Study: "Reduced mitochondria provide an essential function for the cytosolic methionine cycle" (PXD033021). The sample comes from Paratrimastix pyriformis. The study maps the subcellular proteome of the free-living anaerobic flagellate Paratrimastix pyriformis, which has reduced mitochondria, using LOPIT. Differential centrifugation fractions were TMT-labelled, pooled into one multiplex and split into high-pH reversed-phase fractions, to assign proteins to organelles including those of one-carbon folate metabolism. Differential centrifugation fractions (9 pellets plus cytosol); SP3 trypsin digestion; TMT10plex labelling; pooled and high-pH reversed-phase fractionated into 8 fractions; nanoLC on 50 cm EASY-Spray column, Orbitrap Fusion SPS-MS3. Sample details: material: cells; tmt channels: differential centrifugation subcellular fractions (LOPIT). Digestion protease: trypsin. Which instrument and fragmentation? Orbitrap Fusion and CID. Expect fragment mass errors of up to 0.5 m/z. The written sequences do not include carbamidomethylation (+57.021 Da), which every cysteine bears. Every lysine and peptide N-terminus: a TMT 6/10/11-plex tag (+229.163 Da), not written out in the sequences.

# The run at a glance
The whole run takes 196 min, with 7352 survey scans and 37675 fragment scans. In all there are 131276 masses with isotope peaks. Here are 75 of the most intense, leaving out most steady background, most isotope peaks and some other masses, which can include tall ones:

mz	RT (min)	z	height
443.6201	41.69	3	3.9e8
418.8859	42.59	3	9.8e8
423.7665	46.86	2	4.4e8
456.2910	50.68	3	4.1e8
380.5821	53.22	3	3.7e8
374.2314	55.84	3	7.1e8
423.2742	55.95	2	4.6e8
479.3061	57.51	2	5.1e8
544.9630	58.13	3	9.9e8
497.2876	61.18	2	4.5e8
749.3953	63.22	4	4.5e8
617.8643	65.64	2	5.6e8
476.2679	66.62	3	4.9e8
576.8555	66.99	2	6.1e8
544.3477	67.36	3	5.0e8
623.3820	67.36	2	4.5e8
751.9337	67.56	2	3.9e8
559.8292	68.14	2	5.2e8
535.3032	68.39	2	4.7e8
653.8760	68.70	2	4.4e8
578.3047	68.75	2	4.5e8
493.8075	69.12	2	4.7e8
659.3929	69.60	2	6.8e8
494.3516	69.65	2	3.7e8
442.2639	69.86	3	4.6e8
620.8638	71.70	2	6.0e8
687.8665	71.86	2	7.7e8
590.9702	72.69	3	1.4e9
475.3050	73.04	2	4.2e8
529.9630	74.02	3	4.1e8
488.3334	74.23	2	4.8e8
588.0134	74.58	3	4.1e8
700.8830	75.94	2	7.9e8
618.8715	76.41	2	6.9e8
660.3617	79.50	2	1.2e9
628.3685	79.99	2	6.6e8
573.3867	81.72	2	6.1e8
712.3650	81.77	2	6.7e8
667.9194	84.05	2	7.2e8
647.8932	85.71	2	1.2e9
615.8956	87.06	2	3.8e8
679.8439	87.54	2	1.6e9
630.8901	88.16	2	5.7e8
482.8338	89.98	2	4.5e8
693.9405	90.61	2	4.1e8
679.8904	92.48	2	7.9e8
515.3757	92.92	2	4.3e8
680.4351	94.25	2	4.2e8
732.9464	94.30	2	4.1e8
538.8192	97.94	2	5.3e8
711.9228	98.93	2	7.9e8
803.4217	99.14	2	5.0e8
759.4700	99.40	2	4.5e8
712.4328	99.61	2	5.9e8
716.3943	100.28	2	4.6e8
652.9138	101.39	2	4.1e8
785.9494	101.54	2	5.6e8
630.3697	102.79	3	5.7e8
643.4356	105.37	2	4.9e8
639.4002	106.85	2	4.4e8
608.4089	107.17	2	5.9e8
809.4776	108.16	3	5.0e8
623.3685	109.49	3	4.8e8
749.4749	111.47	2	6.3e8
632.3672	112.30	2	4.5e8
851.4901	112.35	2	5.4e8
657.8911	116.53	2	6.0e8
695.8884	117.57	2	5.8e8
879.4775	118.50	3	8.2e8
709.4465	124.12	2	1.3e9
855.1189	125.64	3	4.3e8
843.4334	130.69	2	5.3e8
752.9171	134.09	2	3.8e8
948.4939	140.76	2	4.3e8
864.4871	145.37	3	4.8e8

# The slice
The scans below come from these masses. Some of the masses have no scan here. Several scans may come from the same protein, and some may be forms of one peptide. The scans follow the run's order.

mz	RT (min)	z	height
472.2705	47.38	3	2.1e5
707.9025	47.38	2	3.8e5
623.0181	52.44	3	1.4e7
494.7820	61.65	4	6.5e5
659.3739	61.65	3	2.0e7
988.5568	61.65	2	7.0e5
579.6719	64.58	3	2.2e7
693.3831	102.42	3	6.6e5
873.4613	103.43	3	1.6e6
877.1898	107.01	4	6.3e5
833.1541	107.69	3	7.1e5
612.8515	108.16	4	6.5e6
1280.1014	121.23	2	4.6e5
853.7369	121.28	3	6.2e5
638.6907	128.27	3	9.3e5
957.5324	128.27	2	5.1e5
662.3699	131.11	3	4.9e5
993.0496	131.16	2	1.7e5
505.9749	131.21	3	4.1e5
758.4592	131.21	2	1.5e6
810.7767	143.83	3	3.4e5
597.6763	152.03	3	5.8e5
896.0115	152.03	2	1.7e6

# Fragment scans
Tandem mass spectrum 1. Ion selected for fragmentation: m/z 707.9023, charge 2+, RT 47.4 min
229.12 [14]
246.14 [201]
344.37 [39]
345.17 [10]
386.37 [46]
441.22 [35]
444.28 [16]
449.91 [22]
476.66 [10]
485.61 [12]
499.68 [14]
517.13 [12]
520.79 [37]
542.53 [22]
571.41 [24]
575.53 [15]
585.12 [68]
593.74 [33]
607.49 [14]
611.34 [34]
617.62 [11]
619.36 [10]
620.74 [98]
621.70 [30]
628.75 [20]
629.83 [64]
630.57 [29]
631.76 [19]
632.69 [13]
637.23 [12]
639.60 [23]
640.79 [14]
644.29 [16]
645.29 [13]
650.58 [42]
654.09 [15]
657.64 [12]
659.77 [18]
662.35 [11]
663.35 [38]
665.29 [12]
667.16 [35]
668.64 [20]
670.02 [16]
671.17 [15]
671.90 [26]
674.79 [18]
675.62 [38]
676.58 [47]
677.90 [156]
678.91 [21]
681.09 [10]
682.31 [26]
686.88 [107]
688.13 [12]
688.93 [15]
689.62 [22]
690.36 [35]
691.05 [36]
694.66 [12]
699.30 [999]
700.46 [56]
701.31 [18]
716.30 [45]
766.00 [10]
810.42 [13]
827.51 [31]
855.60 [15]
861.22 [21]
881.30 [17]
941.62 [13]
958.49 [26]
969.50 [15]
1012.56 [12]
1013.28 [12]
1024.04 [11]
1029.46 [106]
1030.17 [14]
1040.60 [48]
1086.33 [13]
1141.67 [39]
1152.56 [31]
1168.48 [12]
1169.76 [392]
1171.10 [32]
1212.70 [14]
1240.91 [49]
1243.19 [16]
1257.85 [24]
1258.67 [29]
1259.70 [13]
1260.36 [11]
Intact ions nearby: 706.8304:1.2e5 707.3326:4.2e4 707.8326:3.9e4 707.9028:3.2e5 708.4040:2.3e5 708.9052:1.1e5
Peptide matches:
1. RAIEQAAAEAR, 95%
From: V-type proton ATPase subunit D 1 (PAPYR_7189, A0ABQ8UDL9)
Matched peaks: 246.14 = y2, 386.37 = b1, 542.53 = a3, 571.41 = y6-17, 620.74 = b10^2, 682.31 = b4-17, 716.30 = y7, 827.51 = b5, 958.49 = y9, 1029.46 = y10, 1040.60 = b8, 1141.67 = a9, 1152.56 = b9-17, 1169.76 = b9

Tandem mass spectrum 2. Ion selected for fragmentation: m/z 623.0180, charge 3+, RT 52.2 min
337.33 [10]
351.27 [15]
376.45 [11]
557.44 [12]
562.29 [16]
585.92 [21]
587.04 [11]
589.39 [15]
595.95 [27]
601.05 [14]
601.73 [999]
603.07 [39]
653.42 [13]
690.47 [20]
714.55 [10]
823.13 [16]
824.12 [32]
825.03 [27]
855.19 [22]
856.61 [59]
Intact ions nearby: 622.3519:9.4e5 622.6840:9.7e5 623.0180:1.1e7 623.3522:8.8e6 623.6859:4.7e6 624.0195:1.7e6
Peptide matches:
1. NKPTMM[+15.9949]GAGEK, 50%
2. NKPTM[+15.9949]MGAGEK, 40%
These differ only in where the modification sits.
From: Actin 2 (PAPYR_5869, A0ABQ8UGT6)
Matched peaks (top candidate): 690.47 = y5

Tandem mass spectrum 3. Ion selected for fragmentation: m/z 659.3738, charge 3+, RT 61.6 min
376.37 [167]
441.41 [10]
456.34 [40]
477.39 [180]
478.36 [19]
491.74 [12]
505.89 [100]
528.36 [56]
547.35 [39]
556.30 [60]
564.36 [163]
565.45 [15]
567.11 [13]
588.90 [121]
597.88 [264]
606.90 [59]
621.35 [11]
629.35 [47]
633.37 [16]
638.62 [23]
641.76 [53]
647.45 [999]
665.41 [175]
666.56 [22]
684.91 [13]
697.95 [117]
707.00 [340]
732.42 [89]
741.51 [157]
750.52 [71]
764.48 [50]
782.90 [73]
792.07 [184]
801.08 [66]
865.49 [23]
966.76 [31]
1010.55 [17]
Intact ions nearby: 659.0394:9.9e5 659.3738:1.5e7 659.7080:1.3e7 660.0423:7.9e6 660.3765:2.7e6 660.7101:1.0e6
Peptide matches:
1. HTVTENVTTVTSTK, 99%
From: V-type proton ATPase subunit D 1 (PAPYR_7189, A0ABQ8UDL9)
Matched peaks: 376.37 = y1, 456.34 = b6^2, 477.39 = y2, 478.36 = y2 iso1, 505.89 = b7^2, 556.30 = b8^2, 564.36 = y3, 565.45 = y3 iso1, 597.88 = b9-18^2, 606.90 = b9^2, 647.45 = b10-18^2 or y4-18, 665.41 = y4, 666.56 = y4 iso1, 697.95 = b11-18^2, 707.00 = b11^2, 741.51 = b12-18^2, 750.52 = b12^2, 764.48 = y5, 792.07 = b13-18^2, 801.08 = b13^2, 865.49 = y6, 1010.55 = b7

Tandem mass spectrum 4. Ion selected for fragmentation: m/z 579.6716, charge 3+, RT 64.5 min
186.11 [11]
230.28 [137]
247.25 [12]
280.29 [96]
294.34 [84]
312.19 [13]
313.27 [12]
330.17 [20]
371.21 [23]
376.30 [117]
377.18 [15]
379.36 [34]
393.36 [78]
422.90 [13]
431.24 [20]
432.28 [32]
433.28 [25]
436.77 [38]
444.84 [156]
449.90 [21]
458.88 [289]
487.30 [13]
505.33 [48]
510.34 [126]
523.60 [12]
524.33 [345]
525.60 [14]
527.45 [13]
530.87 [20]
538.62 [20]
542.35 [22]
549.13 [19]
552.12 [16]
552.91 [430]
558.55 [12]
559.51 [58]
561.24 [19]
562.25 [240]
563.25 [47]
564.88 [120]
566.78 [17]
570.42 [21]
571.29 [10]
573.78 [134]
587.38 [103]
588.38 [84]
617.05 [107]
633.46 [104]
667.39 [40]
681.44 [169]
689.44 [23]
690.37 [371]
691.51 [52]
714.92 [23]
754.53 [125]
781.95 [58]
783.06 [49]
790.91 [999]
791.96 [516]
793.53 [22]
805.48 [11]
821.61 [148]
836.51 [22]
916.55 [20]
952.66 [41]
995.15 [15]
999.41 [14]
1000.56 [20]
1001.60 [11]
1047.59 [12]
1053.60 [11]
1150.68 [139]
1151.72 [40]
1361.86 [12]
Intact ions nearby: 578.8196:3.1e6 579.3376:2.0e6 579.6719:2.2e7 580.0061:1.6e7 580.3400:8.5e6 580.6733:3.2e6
Peptide matches:
1. KPTMMGAGEK, 99%
From: Actin 2 (PAPYR_5869, A0ABQ8UGT6)
Matched peaks: 294.34 = b1^2, 376.30 = y1, 377.18 = y1 iso1, 393.36 = b3^2, 458.88 = b4^2, 505.33 = y2, 524.33 = b5^2, 552.91 = b6^2, 559.51 = a1, 562.25 = y3, 563.25 = y3 iso1, 573.78 = prec-18^3, 587.38 = b1, 617.05 = b8^2, 633.46 = y4, 667.39 = b2-17, 681.44 = b9^2, 690.37 = y5, 691.51 = y5 iso1, 821.61 = y6, 952.66 = y7, 1053.60 = y8, 1150.68 = y9, 1151.72 = y9 iso1

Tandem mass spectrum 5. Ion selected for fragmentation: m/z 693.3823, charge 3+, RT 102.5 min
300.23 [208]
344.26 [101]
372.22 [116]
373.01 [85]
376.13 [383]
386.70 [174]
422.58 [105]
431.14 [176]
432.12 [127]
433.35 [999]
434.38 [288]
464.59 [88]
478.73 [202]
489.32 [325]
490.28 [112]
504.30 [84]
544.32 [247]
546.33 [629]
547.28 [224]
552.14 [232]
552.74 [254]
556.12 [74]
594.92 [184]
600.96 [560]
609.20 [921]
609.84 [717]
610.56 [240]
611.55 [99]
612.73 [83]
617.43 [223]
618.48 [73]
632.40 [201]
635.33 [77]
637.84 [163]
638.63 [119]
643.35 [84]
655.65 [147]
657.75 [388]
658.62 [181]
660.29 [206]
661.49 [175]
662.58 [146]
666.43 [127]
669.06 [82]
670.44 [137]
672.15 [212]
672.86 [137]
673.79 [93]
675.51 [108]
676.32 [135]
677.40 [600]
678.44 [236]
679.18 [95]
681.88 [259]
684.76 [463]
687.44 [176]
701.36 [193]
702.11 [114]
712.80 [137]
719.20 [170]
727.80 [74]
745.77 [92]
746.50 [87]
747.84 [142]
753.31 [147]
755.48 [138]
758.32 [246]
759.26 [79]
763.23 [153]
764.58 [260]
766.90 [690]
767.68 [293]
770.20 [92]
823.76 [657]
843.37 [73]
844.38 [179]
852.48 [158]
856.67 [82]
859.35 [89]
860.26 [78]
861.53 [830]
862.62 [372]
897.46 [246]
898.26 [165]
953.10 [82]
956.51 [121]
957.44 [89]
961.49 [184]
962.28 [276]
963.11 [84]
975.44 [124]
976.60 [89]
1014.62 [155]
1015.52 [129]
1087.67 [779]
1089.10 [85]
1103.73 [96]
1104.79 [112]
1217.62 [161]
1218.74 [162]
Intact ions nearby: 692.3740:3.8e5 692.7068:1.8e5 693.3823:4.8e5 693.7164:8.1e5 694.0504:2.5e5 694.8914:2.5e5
Peptide matches:
1. RCPEALFNPSMIGK, 99%
From: Actin 2 (PAPYR_5869, A0ABQ8UGT6)
Matched peaks: 376.13 = y1, 386.70 = b4^2, 433.35 = y2, 434.38 = y2 iso1, 478.73 = b6^2, 546.33 = b2 or y3, 609.20 = b8^2, 643.35 = b3, 657.75 = b9^2, 677.40 = y4, 678.44 = y4 iso1, 701.36 = b10^2, 746.50 = y5-18, 764.58 = y5, 766.90 = y12^2 or b11^2, 823.76 = b12^2, 861.53 = y6, 862.62 = y6 iso1, 956.51 = b6, 957.44 = b6 iso1, 1217.62 = b8

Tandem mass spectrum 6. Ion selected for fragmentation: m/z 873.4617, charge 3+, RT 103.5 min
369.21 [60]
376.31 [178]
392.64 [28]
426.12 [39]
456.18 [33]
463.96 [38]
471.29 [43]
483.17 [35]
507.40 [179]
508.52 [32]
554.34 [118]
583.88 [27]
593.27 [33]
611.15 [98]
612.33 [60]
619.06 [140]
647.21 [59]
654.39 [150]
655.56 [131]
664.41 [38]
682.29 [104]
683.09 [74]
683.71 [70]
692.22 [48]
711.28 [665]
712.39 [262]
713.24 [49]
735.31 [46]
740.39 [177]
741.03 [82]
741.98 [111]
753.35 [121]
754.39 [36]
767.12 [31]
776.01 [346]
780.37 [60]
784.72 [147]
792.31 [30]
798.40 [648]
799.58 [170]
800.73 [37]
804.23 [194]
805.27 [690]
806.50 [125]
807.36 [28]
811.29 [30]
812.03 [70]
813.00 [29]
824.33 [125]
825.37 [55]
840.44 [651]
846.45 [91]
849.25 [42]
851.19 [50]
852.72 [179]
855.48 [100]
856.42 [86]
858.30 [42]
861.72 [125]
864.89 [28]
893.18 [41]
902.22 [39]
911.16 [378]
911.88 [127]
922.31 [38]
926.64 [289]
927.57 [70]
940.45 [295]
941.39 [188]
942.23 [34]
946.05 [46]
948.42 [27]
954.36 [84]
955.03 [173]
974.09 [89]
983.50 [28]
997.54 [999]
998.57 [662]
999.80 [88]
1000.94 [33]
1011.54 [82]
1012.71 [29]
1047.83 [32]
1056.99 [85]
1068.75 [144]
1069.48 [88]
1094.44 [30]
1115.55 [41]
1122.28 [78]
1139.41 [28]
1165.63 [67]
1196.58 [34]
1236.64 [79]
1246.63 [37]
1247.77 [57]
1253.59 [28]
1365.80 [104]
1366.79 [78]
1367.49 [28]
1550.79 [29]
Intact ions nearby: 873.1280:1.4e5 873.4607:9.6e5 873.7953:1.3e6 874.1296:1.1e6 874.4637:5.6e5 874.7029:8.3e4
Peptide matches:
1. QLALEAAAPAAEGGAGAAASGM[+15.9949]MK, 90%
2. QLALEAAAPAAEGGAGAAASGMM[+15.9949]K, 5%
These differ only in where the modification sits.
From: V-type proton ATPase subunit D 1 (PAPYR_7189, A0ABQ8UDL9)
Matched peaks (top candidate): 376.31 = y1, 471.29 = b2, 507.40 = y2, 508.52 = y2 iso1, 654.39 = y3, 711.28 = y4, 712.39 = y4 iso1, 740.39 = b14^2, 776.01 = b15^2, 780.37 = y5-18, 784.72 = b5, 798.40 = y5, 799.58 = y5 iso1, 840.44 = b17^2, 855.48 = b6, 911.16 = b19^2, 926.64 = b7, 927.57 = b7 iso1, 940.45 = y7, 941.39 = y7 iso1, 954.36 = b20^2, 997.54 = b8, 998.57 = b8 iso1, 1011.54 = y8, 1012.71 = y8 iso1, 1056.99 = b22^2, 1068.75 = y9, 1165.63 = b10, 1196.58 = y11, 1253.59 = y12, 1365.80 = b12, 1366.79 = b12 iso1, 1550.79 = b15

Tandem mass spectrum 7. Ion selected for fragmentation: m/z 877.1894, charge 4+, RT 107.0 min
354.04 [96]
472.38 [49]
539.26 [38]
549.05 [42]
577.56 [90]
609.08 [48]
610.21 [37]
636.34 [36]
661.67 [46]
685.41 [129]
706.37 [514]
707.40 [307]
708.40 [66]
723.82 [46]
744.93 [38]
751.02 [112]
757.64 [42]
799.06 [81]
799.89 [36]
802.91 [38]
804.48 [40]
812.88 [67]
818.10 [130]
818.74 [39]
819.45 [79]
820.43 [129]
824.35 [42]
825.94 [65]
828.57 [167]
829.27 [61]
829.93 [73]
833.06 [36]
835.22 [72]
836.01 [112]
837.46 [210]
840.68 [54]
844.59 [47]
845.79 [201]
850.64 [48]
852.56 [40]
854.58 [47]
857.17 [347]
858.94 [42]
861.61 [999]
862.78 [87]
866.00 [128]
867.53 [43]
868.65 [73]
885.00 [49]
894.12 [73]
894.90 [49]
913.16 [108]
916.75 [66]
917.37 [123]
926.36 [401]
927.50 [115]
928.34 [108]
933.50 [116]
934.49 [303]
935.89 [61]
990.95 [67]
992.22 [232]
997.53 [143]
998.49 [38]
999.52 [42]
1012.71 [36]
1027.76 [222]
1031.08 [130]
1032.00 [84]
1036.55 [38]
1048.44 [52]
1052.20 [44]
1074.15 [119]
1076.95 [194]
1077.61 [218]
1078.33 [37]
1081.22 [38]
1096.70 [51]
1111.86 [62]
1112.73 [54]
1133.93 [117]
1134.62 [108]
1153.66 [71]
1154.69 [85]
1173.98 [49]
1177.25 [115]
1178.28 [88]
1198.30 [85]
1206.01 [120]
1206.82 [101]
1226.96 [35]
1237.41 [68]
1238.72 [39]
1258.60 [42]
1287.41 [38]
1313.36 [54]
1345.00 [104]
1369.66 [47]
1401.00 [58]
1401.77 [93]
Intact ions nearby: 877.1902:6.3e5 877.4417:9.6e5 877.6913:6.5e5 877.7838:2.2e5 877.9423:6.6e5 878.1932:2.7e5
Peptide matches:
1. TTGM[+15.9949]VM[+15.9949]DSGDGVTHTVPIYEGYNLPHAILR, 99%
From: Actin 2 (PAPYR_5869, A0ABQ8UGT6)
Matched peaks: 472.38 = y4, 577.56 = y10^2, 636.34 = b4, 706.37 = y6, 707.40 = y6 iso1, 751.02 = y20^3, 819.45 = y7, 828.57 = y14^2, 926.36 = b16^2, 933.50 = y8, 997.53 = b7 or y17^2, 1031.08 = b18^2, 1096.70 = y9, 1153.66 = y10, 1177.25 = b20^2, 1206.01 = b21^2, 1313.36 = b11

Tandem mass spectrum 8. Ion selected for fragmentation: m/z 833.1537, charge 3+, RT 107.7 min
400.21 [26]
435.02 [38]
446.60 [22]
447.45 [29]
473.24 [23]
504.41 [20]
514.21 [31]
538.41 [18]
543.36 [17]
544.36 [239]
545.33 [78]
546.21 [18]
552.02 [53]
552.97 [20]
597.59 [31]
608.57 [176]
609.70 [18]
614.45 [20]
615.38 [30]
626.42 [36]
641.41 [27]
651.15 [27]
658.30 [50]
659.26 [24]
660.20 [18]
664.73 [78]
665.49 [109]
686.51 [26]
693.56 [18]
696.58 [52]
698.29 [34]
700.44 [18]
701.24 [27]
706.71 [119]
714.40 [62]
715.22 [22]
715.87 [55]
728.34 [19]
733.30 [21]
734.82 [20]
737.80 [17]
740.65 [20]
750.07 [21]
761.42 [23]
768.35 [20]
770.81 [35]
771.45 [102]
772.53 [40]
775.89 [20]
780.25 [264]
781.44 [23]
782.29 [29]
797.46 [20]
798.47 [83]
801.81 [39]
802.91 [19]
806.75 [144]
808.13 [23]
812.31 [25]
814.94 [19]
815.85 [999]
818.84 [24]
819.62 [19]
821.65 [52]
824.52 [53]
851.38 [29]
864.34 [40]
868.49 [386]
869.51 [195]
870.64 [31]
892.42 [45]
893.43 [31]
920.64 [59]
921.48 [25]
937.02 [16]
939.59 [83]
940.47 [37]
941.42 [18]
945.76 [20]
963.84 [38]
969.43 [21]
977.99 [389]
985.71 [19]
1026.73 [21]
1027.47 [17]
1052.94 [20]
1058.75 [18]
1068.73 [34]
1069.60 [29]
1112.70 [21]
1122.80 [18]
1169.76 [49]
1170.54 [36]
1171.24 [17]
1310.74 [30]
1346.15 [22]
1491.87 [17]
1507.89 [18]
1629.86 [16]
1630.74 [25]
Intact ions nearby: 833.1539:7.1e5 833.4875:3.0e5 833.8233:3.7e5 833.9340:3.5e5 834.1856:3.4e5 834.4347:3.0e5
Peptide matches:
1. VAPEEHPILLTEAPLNPKA, 99%
From: Actin 2 (PAPYR_5869, A0ABQ8UGT6)
Matched peaks: 400.21 = b2, 544.36 = y3, 545.33 = y3 iso1, 608.57 = b9^2, 626.42 = b4, 658.30 = y4, 659.26 = y4 iso1, 698.29 = y11^2, 706.71 = b11-18^2, 771.45 = y5, 772.53 = y5 iso1, 780.25 = b12^2, 806.75 = b13-18^2, 815.85 = b13^2, 868.49 = y6, 869.51 = y6 iso1, 892.42 = b6, 893.43 = b6 iso1, 920.64 = b15^2, 939.59 = y7, 940.47 = y7 iso1, 977.99 = b16^2, 1068.73 = y8, 1069.60 = y8 iso1, 1169.76 = y9, 1310.74 = b10-18, 1629.86 = b13

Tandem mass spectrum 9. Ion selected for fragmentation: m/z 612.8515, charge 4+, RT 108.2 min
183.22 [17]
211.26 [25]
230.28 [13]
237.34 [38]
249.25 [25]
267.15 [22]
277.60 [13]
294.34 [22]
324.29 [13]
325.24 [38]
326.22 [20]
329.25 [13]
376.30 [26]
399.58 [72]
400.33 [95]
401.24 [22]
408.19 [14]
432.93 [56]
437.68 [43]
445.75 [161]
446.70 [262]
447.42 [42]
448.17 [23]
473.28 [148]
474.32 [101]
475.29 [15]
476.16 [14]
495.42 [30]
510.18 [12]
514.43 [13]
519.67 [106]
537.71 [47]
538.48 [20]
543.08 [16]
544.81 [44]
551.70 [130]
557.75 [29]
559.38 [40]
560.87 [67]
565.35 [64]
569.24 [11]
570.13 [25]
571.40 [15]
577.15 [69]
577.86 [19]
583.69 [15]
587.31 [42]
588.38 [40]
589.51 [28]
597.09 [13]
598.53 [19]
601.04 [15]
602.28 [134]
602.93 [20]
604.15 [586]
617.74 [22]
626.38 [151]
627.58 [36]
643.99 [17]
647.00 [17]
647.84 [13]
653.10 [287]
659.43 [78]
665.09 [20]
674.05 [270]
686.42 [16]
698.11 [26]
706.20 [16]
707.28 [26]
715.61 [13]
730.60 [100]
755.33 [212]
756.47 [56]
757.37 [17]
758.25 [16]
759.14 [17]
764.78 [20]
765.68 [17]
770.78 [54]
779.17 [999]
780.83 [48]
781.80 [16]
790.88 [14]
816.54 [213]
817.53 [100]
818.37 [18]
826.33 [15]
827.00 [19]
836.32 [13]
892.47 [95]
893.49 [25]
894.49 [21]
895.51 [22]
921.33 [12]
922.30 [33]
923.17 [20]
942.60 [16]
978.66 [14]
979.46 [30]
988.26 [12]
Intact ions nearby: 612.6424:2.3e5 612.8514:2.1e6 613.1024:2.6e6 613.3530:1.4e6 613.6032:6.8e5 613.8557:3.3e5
Relative to scan 8, this peptide measures about 49.06 Da lighter. Recurring here: that scan's b2, b4 and b6. Shifted by that mass, divided by the ion's charge: scan 8's y11^2 to 674.05 (y10^2 here).
Peptide matches:
1. VAPEEHPILLTEAPLNPK with a sodium ion in place of a proton (+21.982 Da); the site is not settled, 90%
From: Actin 2 (PAPYR_5869, A0ABQ8UGT6)
Matched peaks: 376.30 = y1, 400.33 = b2, 401.24 = b2 iso1, 446.70 = b6^2, 473.28 = y2, 587.31 = y3, 626.38 = b4, 674.05 = y10^2, 730.60 = y11^2, 755.33 = b5, 756.47 = b5 iso1, 779.17 = y12^2, 892.47 = b6, 893.49 = b6 iso1

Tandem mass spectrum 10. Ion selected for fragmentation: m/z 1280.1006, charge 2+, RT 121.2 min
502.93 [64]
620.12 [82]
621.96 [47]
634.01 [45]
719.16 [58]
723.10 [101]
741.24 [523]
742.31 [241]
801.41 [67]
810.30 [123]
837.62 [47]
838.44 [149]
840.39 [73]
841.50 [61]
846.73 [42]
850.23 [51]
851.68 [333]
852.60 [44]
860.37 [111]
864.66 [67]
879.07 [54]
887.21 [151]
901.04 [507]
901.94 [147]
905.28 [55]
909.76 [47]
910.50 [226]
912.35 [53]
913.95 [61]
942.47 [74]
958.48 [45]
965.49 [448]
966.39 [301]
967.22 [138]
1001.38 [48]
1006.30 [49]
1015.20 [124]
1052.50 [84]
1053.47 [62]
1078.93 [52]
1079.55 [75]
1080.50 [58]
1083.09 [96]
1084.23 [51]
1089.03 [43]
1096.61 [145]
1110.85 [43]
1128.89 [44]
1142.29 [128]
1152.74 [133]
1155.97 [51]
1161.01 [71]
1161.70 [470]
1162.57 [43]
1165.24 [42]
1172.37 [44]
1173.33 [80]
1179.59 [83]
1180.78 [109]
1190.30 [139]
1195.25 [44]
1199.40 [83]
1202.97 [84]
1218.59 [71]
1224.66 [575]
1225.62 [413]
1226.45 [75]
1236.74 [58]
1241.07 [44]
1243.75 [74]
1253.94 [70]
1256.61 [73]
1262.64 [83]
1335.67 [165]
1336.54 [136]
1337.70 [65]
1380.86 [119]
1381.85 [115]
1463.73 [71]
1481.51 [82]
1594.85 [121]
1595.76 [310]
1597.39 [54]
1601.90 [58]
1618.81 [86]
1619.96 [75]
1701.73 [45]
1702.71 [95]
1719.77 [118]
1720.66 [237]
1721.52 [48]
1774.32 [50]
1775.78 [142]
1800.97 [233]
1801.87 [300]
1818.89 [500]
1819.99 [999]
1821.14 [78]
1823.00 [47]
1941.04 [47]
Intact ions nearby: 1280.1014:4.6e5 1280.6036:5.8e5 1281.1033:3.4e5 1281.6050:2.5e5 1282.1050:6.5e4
Peptide matches:
1. TTGMVMDSGDGVTHTVPIYEGY, 99%
From: Actin 2 (PAPYR_5869, A0ABQ8UGT6)
Matched peaks: 741.24 = y6, 742.31 = y6 iso1, 840.39 = y7, 965.49 = b7, 966.39 = b7 iso1, 1015.20 = b18^2, 1052.50 = b8, 1053.47 = b8 iso1, 1096.61 = b19^2, 1179.59 = y10, 1224.66 = b10, 1225.62 = b10 iso1, 1335.67 = y12, 1336.54 = y12 iso1, 1463.73 = b13-18, 1594.85 = y15, 1618.81 = b14, 1619.96 = b14 iso1, 1701.73 = b15-18, 1719.77 = b15, 1800.97 = b16-18, 1818.89 = b16

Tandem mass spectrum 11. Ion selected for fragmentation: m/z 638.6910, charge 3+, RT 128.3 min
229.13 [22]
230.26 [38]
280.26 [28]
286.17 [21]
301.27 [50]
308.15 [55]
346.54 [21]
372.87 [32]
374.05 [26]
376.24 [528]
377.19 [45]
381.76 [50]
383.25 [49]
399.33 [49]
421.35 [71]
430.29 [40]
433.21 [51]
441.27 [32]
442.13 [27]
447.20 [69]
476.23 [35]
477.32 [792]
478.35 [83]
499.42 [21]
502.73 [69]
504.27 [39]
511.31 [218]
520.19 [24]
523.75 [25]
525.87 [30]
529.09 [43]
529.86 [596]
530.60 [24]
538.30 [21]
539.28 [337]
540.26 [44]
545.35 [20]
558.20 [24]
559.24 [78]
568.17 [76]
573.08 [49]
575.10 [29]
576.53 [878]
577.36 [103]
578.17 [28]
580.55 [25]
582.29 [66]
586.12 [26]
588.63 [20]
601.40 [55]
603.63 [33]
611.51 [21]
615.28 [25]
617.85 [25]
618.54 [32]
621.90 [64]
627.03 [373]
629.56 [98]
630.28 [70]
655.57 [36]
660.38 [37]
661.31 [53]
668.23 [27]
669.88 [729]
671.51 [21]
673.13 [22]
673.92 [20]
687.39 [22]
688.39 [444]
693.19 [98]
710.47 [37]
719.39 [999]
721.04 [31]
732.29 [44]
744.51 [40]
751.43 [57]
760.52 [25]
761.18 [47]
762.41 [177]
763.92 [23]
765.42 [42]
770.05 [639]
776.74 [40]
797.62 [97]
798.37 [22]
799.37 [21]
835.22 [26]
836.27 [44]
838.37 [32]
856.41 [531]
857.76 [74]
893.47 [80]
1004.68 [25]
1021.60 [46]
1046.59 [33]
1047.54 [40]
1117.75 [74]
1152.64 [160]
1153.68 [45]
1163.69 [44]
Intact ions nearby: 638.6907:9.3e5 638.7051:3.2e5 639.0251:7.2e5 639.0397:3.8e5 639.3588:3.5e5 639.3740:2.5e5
Peptide matches:
1. SLSTFQQMWVTK, 99%
From: Actin 2 (PAPYR_5869, A0ABQ8UGT6)
Matched peaks: 376.24 = y1, 377.19 = y1 iso1, 430.29 = b2, 477.32 = y2, 478.35 = y2 iso1, 511.31 = y6^2 or b7^2, 576.53 = y3 or b8^2, 669.88 = b9^2, 719.39 = b10^2, 762.41 = y4, 765.42 = b5, 770.05 = b11^2, 1152.64 = b8, 1153.68 = b8 iso1

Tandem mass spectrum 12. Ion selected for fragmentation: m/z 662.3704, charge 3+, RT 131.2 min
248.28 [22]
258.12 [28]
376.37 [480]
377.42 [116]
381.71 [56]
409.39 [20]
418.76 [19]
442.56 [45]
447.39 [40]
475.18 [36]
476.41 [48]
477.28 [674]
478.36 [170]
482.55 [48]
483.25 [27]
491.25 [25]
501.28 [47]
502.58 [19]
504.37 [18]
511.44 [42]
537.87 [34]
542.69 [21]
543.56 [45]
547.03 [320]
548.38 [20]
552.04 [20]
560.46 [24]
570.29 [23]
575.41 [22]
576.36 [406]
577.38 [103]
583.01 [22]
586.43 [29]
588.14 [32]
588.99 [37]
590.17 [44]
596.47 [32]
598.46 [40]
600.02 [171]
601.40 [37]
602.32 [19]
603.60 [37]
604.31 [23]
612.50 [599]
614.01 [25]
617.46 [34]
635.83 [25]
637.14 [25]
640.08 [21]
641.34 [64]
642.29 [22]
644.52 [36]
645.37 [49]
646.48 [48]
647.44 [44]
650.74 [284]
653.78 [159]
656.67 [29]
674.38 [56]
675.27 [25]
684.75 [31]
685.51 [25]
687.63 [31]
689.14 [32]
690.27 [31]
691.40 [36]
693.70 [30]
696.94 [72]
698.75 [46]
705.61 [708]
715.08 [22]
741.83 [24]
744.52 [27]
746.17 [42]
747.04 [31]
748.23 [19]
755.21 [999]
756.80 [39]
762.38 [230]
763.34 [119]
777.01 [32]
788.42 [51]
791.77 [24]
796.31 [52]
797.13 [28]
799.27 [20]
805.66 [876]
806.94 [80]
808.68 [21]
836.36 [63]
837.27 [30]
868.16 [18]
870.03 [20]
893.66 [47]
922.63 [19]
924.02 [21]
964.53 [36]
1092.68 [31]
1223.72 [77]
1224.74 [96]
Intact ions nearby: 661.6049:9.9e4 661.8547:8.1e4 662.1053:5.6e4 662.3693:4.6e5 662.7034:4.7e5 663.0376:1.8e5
Relative to scan 11, the neutral mass is about 71.04 Da heavier. Shared peaks include scan 11's y1, y2 and y4. Shifted by that mass, divided by the ion's charge: scan 11's b2 to 501.28 (b3 here), b5 to 836.36 (b6 here), b8 to 1223.72 (b9 here), b9^2 to 705.61 (b10^2 here), b10^2 to 755.21 (b11^2 here).
Peptide matches:
1. ASLSTFQQMWVTK, 99%
From: Actin 2 (PAPYR_5869, A0ABQ8UGT6)
Matched peaks: 376.37 = y1, 377.42 = y1 iso1, 477.28 = y2, 478.36 = y2 iso1, 501.28 = b3, 547.03 = b8^2, 576.36 = y3, 577.38 = y3 iso1, 612.50 = b9^2, 705.61 = b10^2, 755.21 = b11^2, 762.38 = y4, 763.34 = y4 iso1, 805.66 = b12^2, 836.36 = b6, 837.27 = b6 iso1, 964.53 = b7, 1092.68 = b8, 1223.72 = b9

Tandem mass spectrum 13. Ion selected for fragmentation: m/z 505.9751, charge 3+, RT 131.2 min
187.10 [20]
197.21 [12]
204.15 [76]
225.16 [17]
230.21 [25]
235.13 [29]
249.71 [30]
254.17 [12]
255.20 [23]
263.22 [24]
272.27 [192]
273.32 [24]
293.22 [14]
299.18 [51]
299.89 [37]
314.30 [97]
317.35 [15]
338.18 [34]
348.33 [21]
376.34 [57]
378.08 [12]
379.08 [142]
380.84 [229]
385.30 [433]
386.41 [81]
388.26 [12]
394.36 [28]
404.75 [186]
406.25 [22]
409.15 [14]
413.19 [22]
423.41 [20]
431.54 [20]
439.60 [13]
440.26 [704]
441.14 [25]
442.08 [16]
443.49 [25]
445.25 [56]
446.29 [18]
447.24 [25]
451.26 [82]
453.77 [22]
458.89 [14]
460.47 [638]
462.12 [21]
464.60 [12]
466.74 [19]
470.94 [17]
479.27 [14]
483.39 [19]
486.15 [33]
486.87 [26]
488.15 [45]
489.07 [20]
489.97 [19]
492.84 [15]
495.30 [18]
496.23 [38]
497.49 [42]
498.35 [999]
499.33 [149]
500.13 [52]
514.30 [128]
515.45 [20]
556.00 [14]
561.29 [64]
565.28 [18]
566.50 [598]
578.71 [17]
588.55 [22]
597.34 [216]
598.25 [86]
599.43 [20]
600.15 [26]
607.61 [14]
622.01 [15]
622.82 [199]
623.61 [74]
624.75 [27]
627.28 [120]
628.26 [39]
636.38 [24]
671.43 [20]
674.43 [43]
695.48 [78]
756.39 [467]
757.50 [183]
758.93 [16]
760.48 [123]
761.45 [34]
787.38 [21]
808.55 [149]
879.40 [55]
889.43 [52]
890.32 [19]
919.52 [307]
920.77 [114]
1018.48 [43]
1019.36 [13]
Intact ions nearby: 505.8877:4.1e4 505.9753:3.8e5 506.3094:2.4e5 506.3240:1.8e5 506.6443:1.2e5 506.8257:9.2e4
Peptide matches:
1. VNALEYVIIPR, 99%
From: V-type proton ATPase subunit D 1 (PAPYR_7189, A0ABQ8UDL9)
Matched peaks: 249.71 = y4^2, 272.27 = y2, 299.18 = y5^2, 314.30 = b4^2, 379.08 = b5^2, 380.84 = y6^2, 385.30 = y3, 386.41 = y3 iso1, 445.25 = y7^2, 451.26 = b6-18^2, 460.47 = b6^2, 498.35 = y4, 499.33 = y4 iso1, 514.30 = b3, 515.45 = b3 iso1, 566.50 = b8^2, 597.34 = y5, 598.25 = y5 iso1, 622.82 = b9^2, 627.28 = b4, 628.26 = b4 iso1, 671.43 = b10^2, 756.39 = b5, 757.50 = b5 iso1, 760.48 = y6, 761.45 = y6 iso1, 889.43 = y7, 890.32 = y7 iso1, 919.52 = b6

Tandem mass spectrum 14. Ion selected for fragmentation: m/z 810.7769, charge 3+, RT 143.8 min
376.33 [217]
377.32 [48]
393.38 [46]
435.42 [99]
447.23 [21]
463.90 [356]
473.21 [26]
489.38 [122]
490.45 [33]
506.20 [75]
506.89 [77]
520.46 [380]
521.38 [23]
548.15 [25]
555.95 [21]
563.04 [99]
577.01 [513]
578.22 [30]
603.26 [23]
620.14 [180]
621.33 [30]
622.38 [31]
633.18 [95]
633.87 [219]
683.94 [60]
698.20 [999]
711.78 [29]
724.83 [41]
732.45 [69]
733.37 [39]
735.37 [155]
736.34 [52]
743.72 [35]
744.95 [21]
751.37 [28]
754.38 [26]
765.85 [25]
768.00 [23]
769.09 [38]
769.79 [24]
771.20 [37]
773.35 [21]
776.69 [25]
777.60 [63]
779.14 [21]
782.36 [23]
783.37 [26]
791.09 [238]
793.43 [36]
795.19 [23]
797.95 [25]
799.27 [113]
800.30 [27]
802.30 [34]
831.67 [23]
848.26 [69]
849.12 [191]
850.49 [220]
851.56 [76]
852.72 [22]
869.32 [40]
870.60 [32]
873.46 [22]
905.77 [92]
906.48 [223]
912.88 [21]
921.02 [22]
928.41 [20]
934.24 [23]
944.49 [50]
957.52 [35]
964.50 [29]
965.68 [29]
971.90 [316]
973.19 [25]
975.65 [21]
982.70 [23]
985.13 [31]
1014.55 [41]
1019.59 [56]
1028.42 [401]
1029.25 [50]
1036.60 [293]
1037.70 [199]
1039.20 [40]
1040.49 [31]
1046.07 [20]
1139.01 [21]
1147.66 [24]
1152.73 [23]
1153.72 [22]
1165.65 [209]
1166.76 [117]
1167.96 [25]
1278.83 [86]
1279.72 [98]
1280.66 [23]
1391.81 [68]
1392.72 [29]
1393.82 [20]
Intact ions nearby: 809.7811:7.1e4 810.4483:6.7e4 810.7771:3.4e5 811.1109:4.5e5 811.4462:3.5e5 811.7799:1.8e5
Peptide matches:
1. YPIEHGIILEWDDMLK, 99%
From: Actin 2 (PAPYR_5869, A0ABQ8UGT6)
Matched peaks: 376.33 = y1, 377.32 = y1 iso1, 435.42 = b5^2, 463.90 = b6^2, 489.38 = y2, 520.46 = b7^2, 577.01 = b8^2, 633.87 = b9^2, 698.20 = b10^2, 732.45 = b4, 733.37 = b4 iso1, 735.37 = y4, 736.34 = y4 iso1, 791.09 = b11^2, 850.49 = y5, 905.77 = y13-18^2 or b13^2, 971.90 = b14^2, 1028.42 = b15^2, 1036.60 = y6, 1037.70 = y6 iso1, 1152.73 = b8, 1165.65 = y7, 1166.76 = y7 iso1, 1278.83 = y8, 1391.81 = y9, 1392.72 = y9 iso1

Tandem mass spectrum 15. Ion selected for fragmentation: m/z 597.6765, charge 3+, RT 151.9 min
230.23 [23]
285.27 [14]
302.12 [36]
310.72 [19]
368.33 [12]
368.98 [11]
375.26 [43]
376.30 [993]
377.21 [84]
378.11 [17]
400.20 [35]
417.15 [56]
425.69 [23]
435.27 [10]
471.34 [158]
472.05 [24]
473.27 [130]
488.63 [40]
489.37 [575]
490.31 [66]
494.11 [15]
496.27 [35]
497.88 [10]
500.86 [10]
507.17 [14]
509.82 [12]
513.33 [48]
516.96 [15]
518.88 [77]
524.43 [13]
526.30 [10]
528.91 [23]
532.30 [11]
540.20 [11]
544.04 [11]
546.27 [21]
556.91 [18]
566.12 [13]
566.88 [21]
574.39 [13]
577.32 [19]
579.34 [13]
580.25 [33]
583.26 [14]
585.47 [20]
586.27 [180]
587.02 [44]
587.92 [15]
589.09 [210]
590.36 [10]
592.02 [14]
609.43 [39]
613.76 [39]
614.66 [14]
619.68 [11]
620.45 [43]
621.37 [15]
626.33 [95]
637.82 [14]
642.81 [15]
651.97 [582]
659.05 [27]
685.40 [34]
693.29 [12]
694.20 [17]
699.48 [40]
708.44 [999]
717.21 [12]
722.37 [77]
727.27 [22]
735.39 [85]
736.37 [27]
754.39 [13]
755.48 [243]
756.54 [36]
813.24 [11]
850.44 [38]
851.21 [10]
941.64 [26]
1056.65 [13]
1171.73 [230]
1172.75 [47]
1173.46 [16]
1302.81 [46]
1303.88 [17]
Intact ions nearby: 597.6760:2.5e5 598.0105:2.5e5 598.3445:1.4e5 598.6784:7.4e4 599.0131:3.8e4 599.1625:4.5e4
Compared with scan 14, the neutral mass is about 639.30 Da lighter. Recurring here: that scan's y1, y2, y4 and y5. Moved by the same mass, divided by the ion's charge: that scan's b8 to 513.33 (b3 here), b14^2 to 651.97 (b9^2 here), b15^2 to 708.44 (b10^2 here).
Peptide matches:
1. GIILEWDDMLK, 99%
From: Actin 2 (PAPYR_5869, A0ABQ8UGT6)
Matched peaks: 376.30 = y1, 377.21 = y1 iso1, 400.20 = b2, 425.69 = y5^2, 471.34 = b6^2 or y2-18, 489.37 = y2, 490.31 = y2 iso1, 513.33 = b3, 518.88 = y6^2, 528.91 = b7^2, 586.27 = b8^2, 620.45 = y3, 621.37 = y3 iso1, 626.33 = b4, 651.97 = b9^2, 699.48 = b10-18^2, 708.44 = b10^2, 735.39 = y4, 736.37 = y4 iso1, 755.48 = b5, 756.54 = b5 iso1, 850.44 = y5, 941.64 = b6, 1171.73 = b8, 1172.75 = b8 iso1, 1302.81 = b9, 1303.88 = b9 iso1

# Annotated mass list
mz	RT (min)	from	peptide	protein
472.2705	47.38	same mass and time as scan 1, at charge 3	RAIEQAAAEAR	V-type proton ATPase subunit D 1 (A0ABQ8UDL9)
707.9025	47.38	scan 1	RAIEQAAAEAR	V-type proton ATPase subunit D 1 (A0ABQ8UDL9)
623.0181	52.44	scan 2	NKPTMM[+15.9949]GAGEK (site uncertain)	Actin 2 (A0ABQ8UGT6)
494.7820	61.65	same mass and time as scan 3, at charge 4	HTVTENVTTVTSTK	V-type proton ATPase subunit D 1 (A0ABQ8UDL9)
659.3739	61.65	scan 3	HTVTENVTTVTSTK	V-type proton ATPase subunit D 1 (A0ABQ8UDL9)
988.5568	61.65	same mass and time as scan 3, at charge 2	HTVTENVTTVTSTK	V-type proton ATPase subunit D 1 (A0ABQ8UDL9)
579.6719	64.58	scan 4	KPTMMGAGEK	Actin 2 (A0ABQ8UGT6)
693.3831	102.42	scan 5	RCPEALFNPSMIGK	Actin 2 (A0ABQ8UGT6)
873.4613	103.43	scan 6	QLALEAAAPAAEGGAGAAASGM[+15.9949]MK (site uncertain)	V-type proton ATPase subunit D 1 (A0ABQ8UDL9)
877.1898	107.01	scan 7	TTGM[+15.9949]VM[+15.9949]DSGDGVTHTVPIYEGYNLPHAILR	Actin 2 (A0ABQ8UGT6)
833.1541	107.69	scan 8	VAPEEHPILLTEAPLNPKA	Actin 2 (A0ABQ8UGT6)
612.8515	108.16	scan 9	VAPEEHPILLTEAPLNPK with a sodium ion in place of a proton (+21.982 Da) (unlocalised)	Actin 2 (A0ABQ8UGT6)
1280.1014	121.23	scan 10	TTGMVMDSGDGVTHTVPIYEGY	Actin 2 (A0ABQ8UGT6)
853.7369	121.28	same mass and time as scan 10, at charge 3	TTGMVMDSGDGVTHTVPIYEGY	Actin 2 (A0ABQ8UGT6)
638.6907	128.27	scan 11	SLSTFQQMWVTK	Actin 2 (A0ABQ8UGT6)
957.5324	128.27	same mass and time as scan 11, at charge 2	SLSTFQQMWVTK	Actin 2 (A0ABQ8UGT6)
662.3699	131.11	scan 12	ASLSTFQQMWVTK	Actin 2 (A0ABQ8UGT6)
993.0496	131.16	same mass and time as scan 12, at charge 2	ASLSTFQQMWVTK	Actin 2 (A0ABQ8UGT6)
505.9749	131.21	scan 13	VNALEYVIIPR	V-type proton ATPase subunit D 1 (A0ABQ8UDL9)
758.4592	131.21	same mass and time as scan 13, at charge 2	VNALEYVIIPR	V-type proton ATPase subunit D 1 (A0ABQ8UDL9)
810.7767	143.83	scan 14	YPIEHGIILEWDDMLK	Actin 2 (A0ABQ8UGT6)
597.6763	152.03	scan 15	GIILEWDDMLK	Actin 2 (A0ABQ8UGT6)
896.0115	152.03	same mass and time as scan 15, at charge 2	GIILEWDDMLK	Actin 2 (A0ABQ8UGT6)

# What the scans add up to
- Scans 1, 3, 6 and 13: 4 peptides of V-type proton ATPase subunit D 1 (PAPYR_7189, A0ABQ8UDL9). These scans cover residues 68-81, 157-167 and 200-234 of its 243 residues.
- Scans 2, 4, 5, 7, 8, 9, 10, 11, 12, 14 and 15: 11 peptides of Actin 2 (PAPYR_5869, A0ABQ8UGT6). These scans cover residues 127-137, 156-171, 183-201, 235-264, 343-356 and 434-446 of its 462 residues.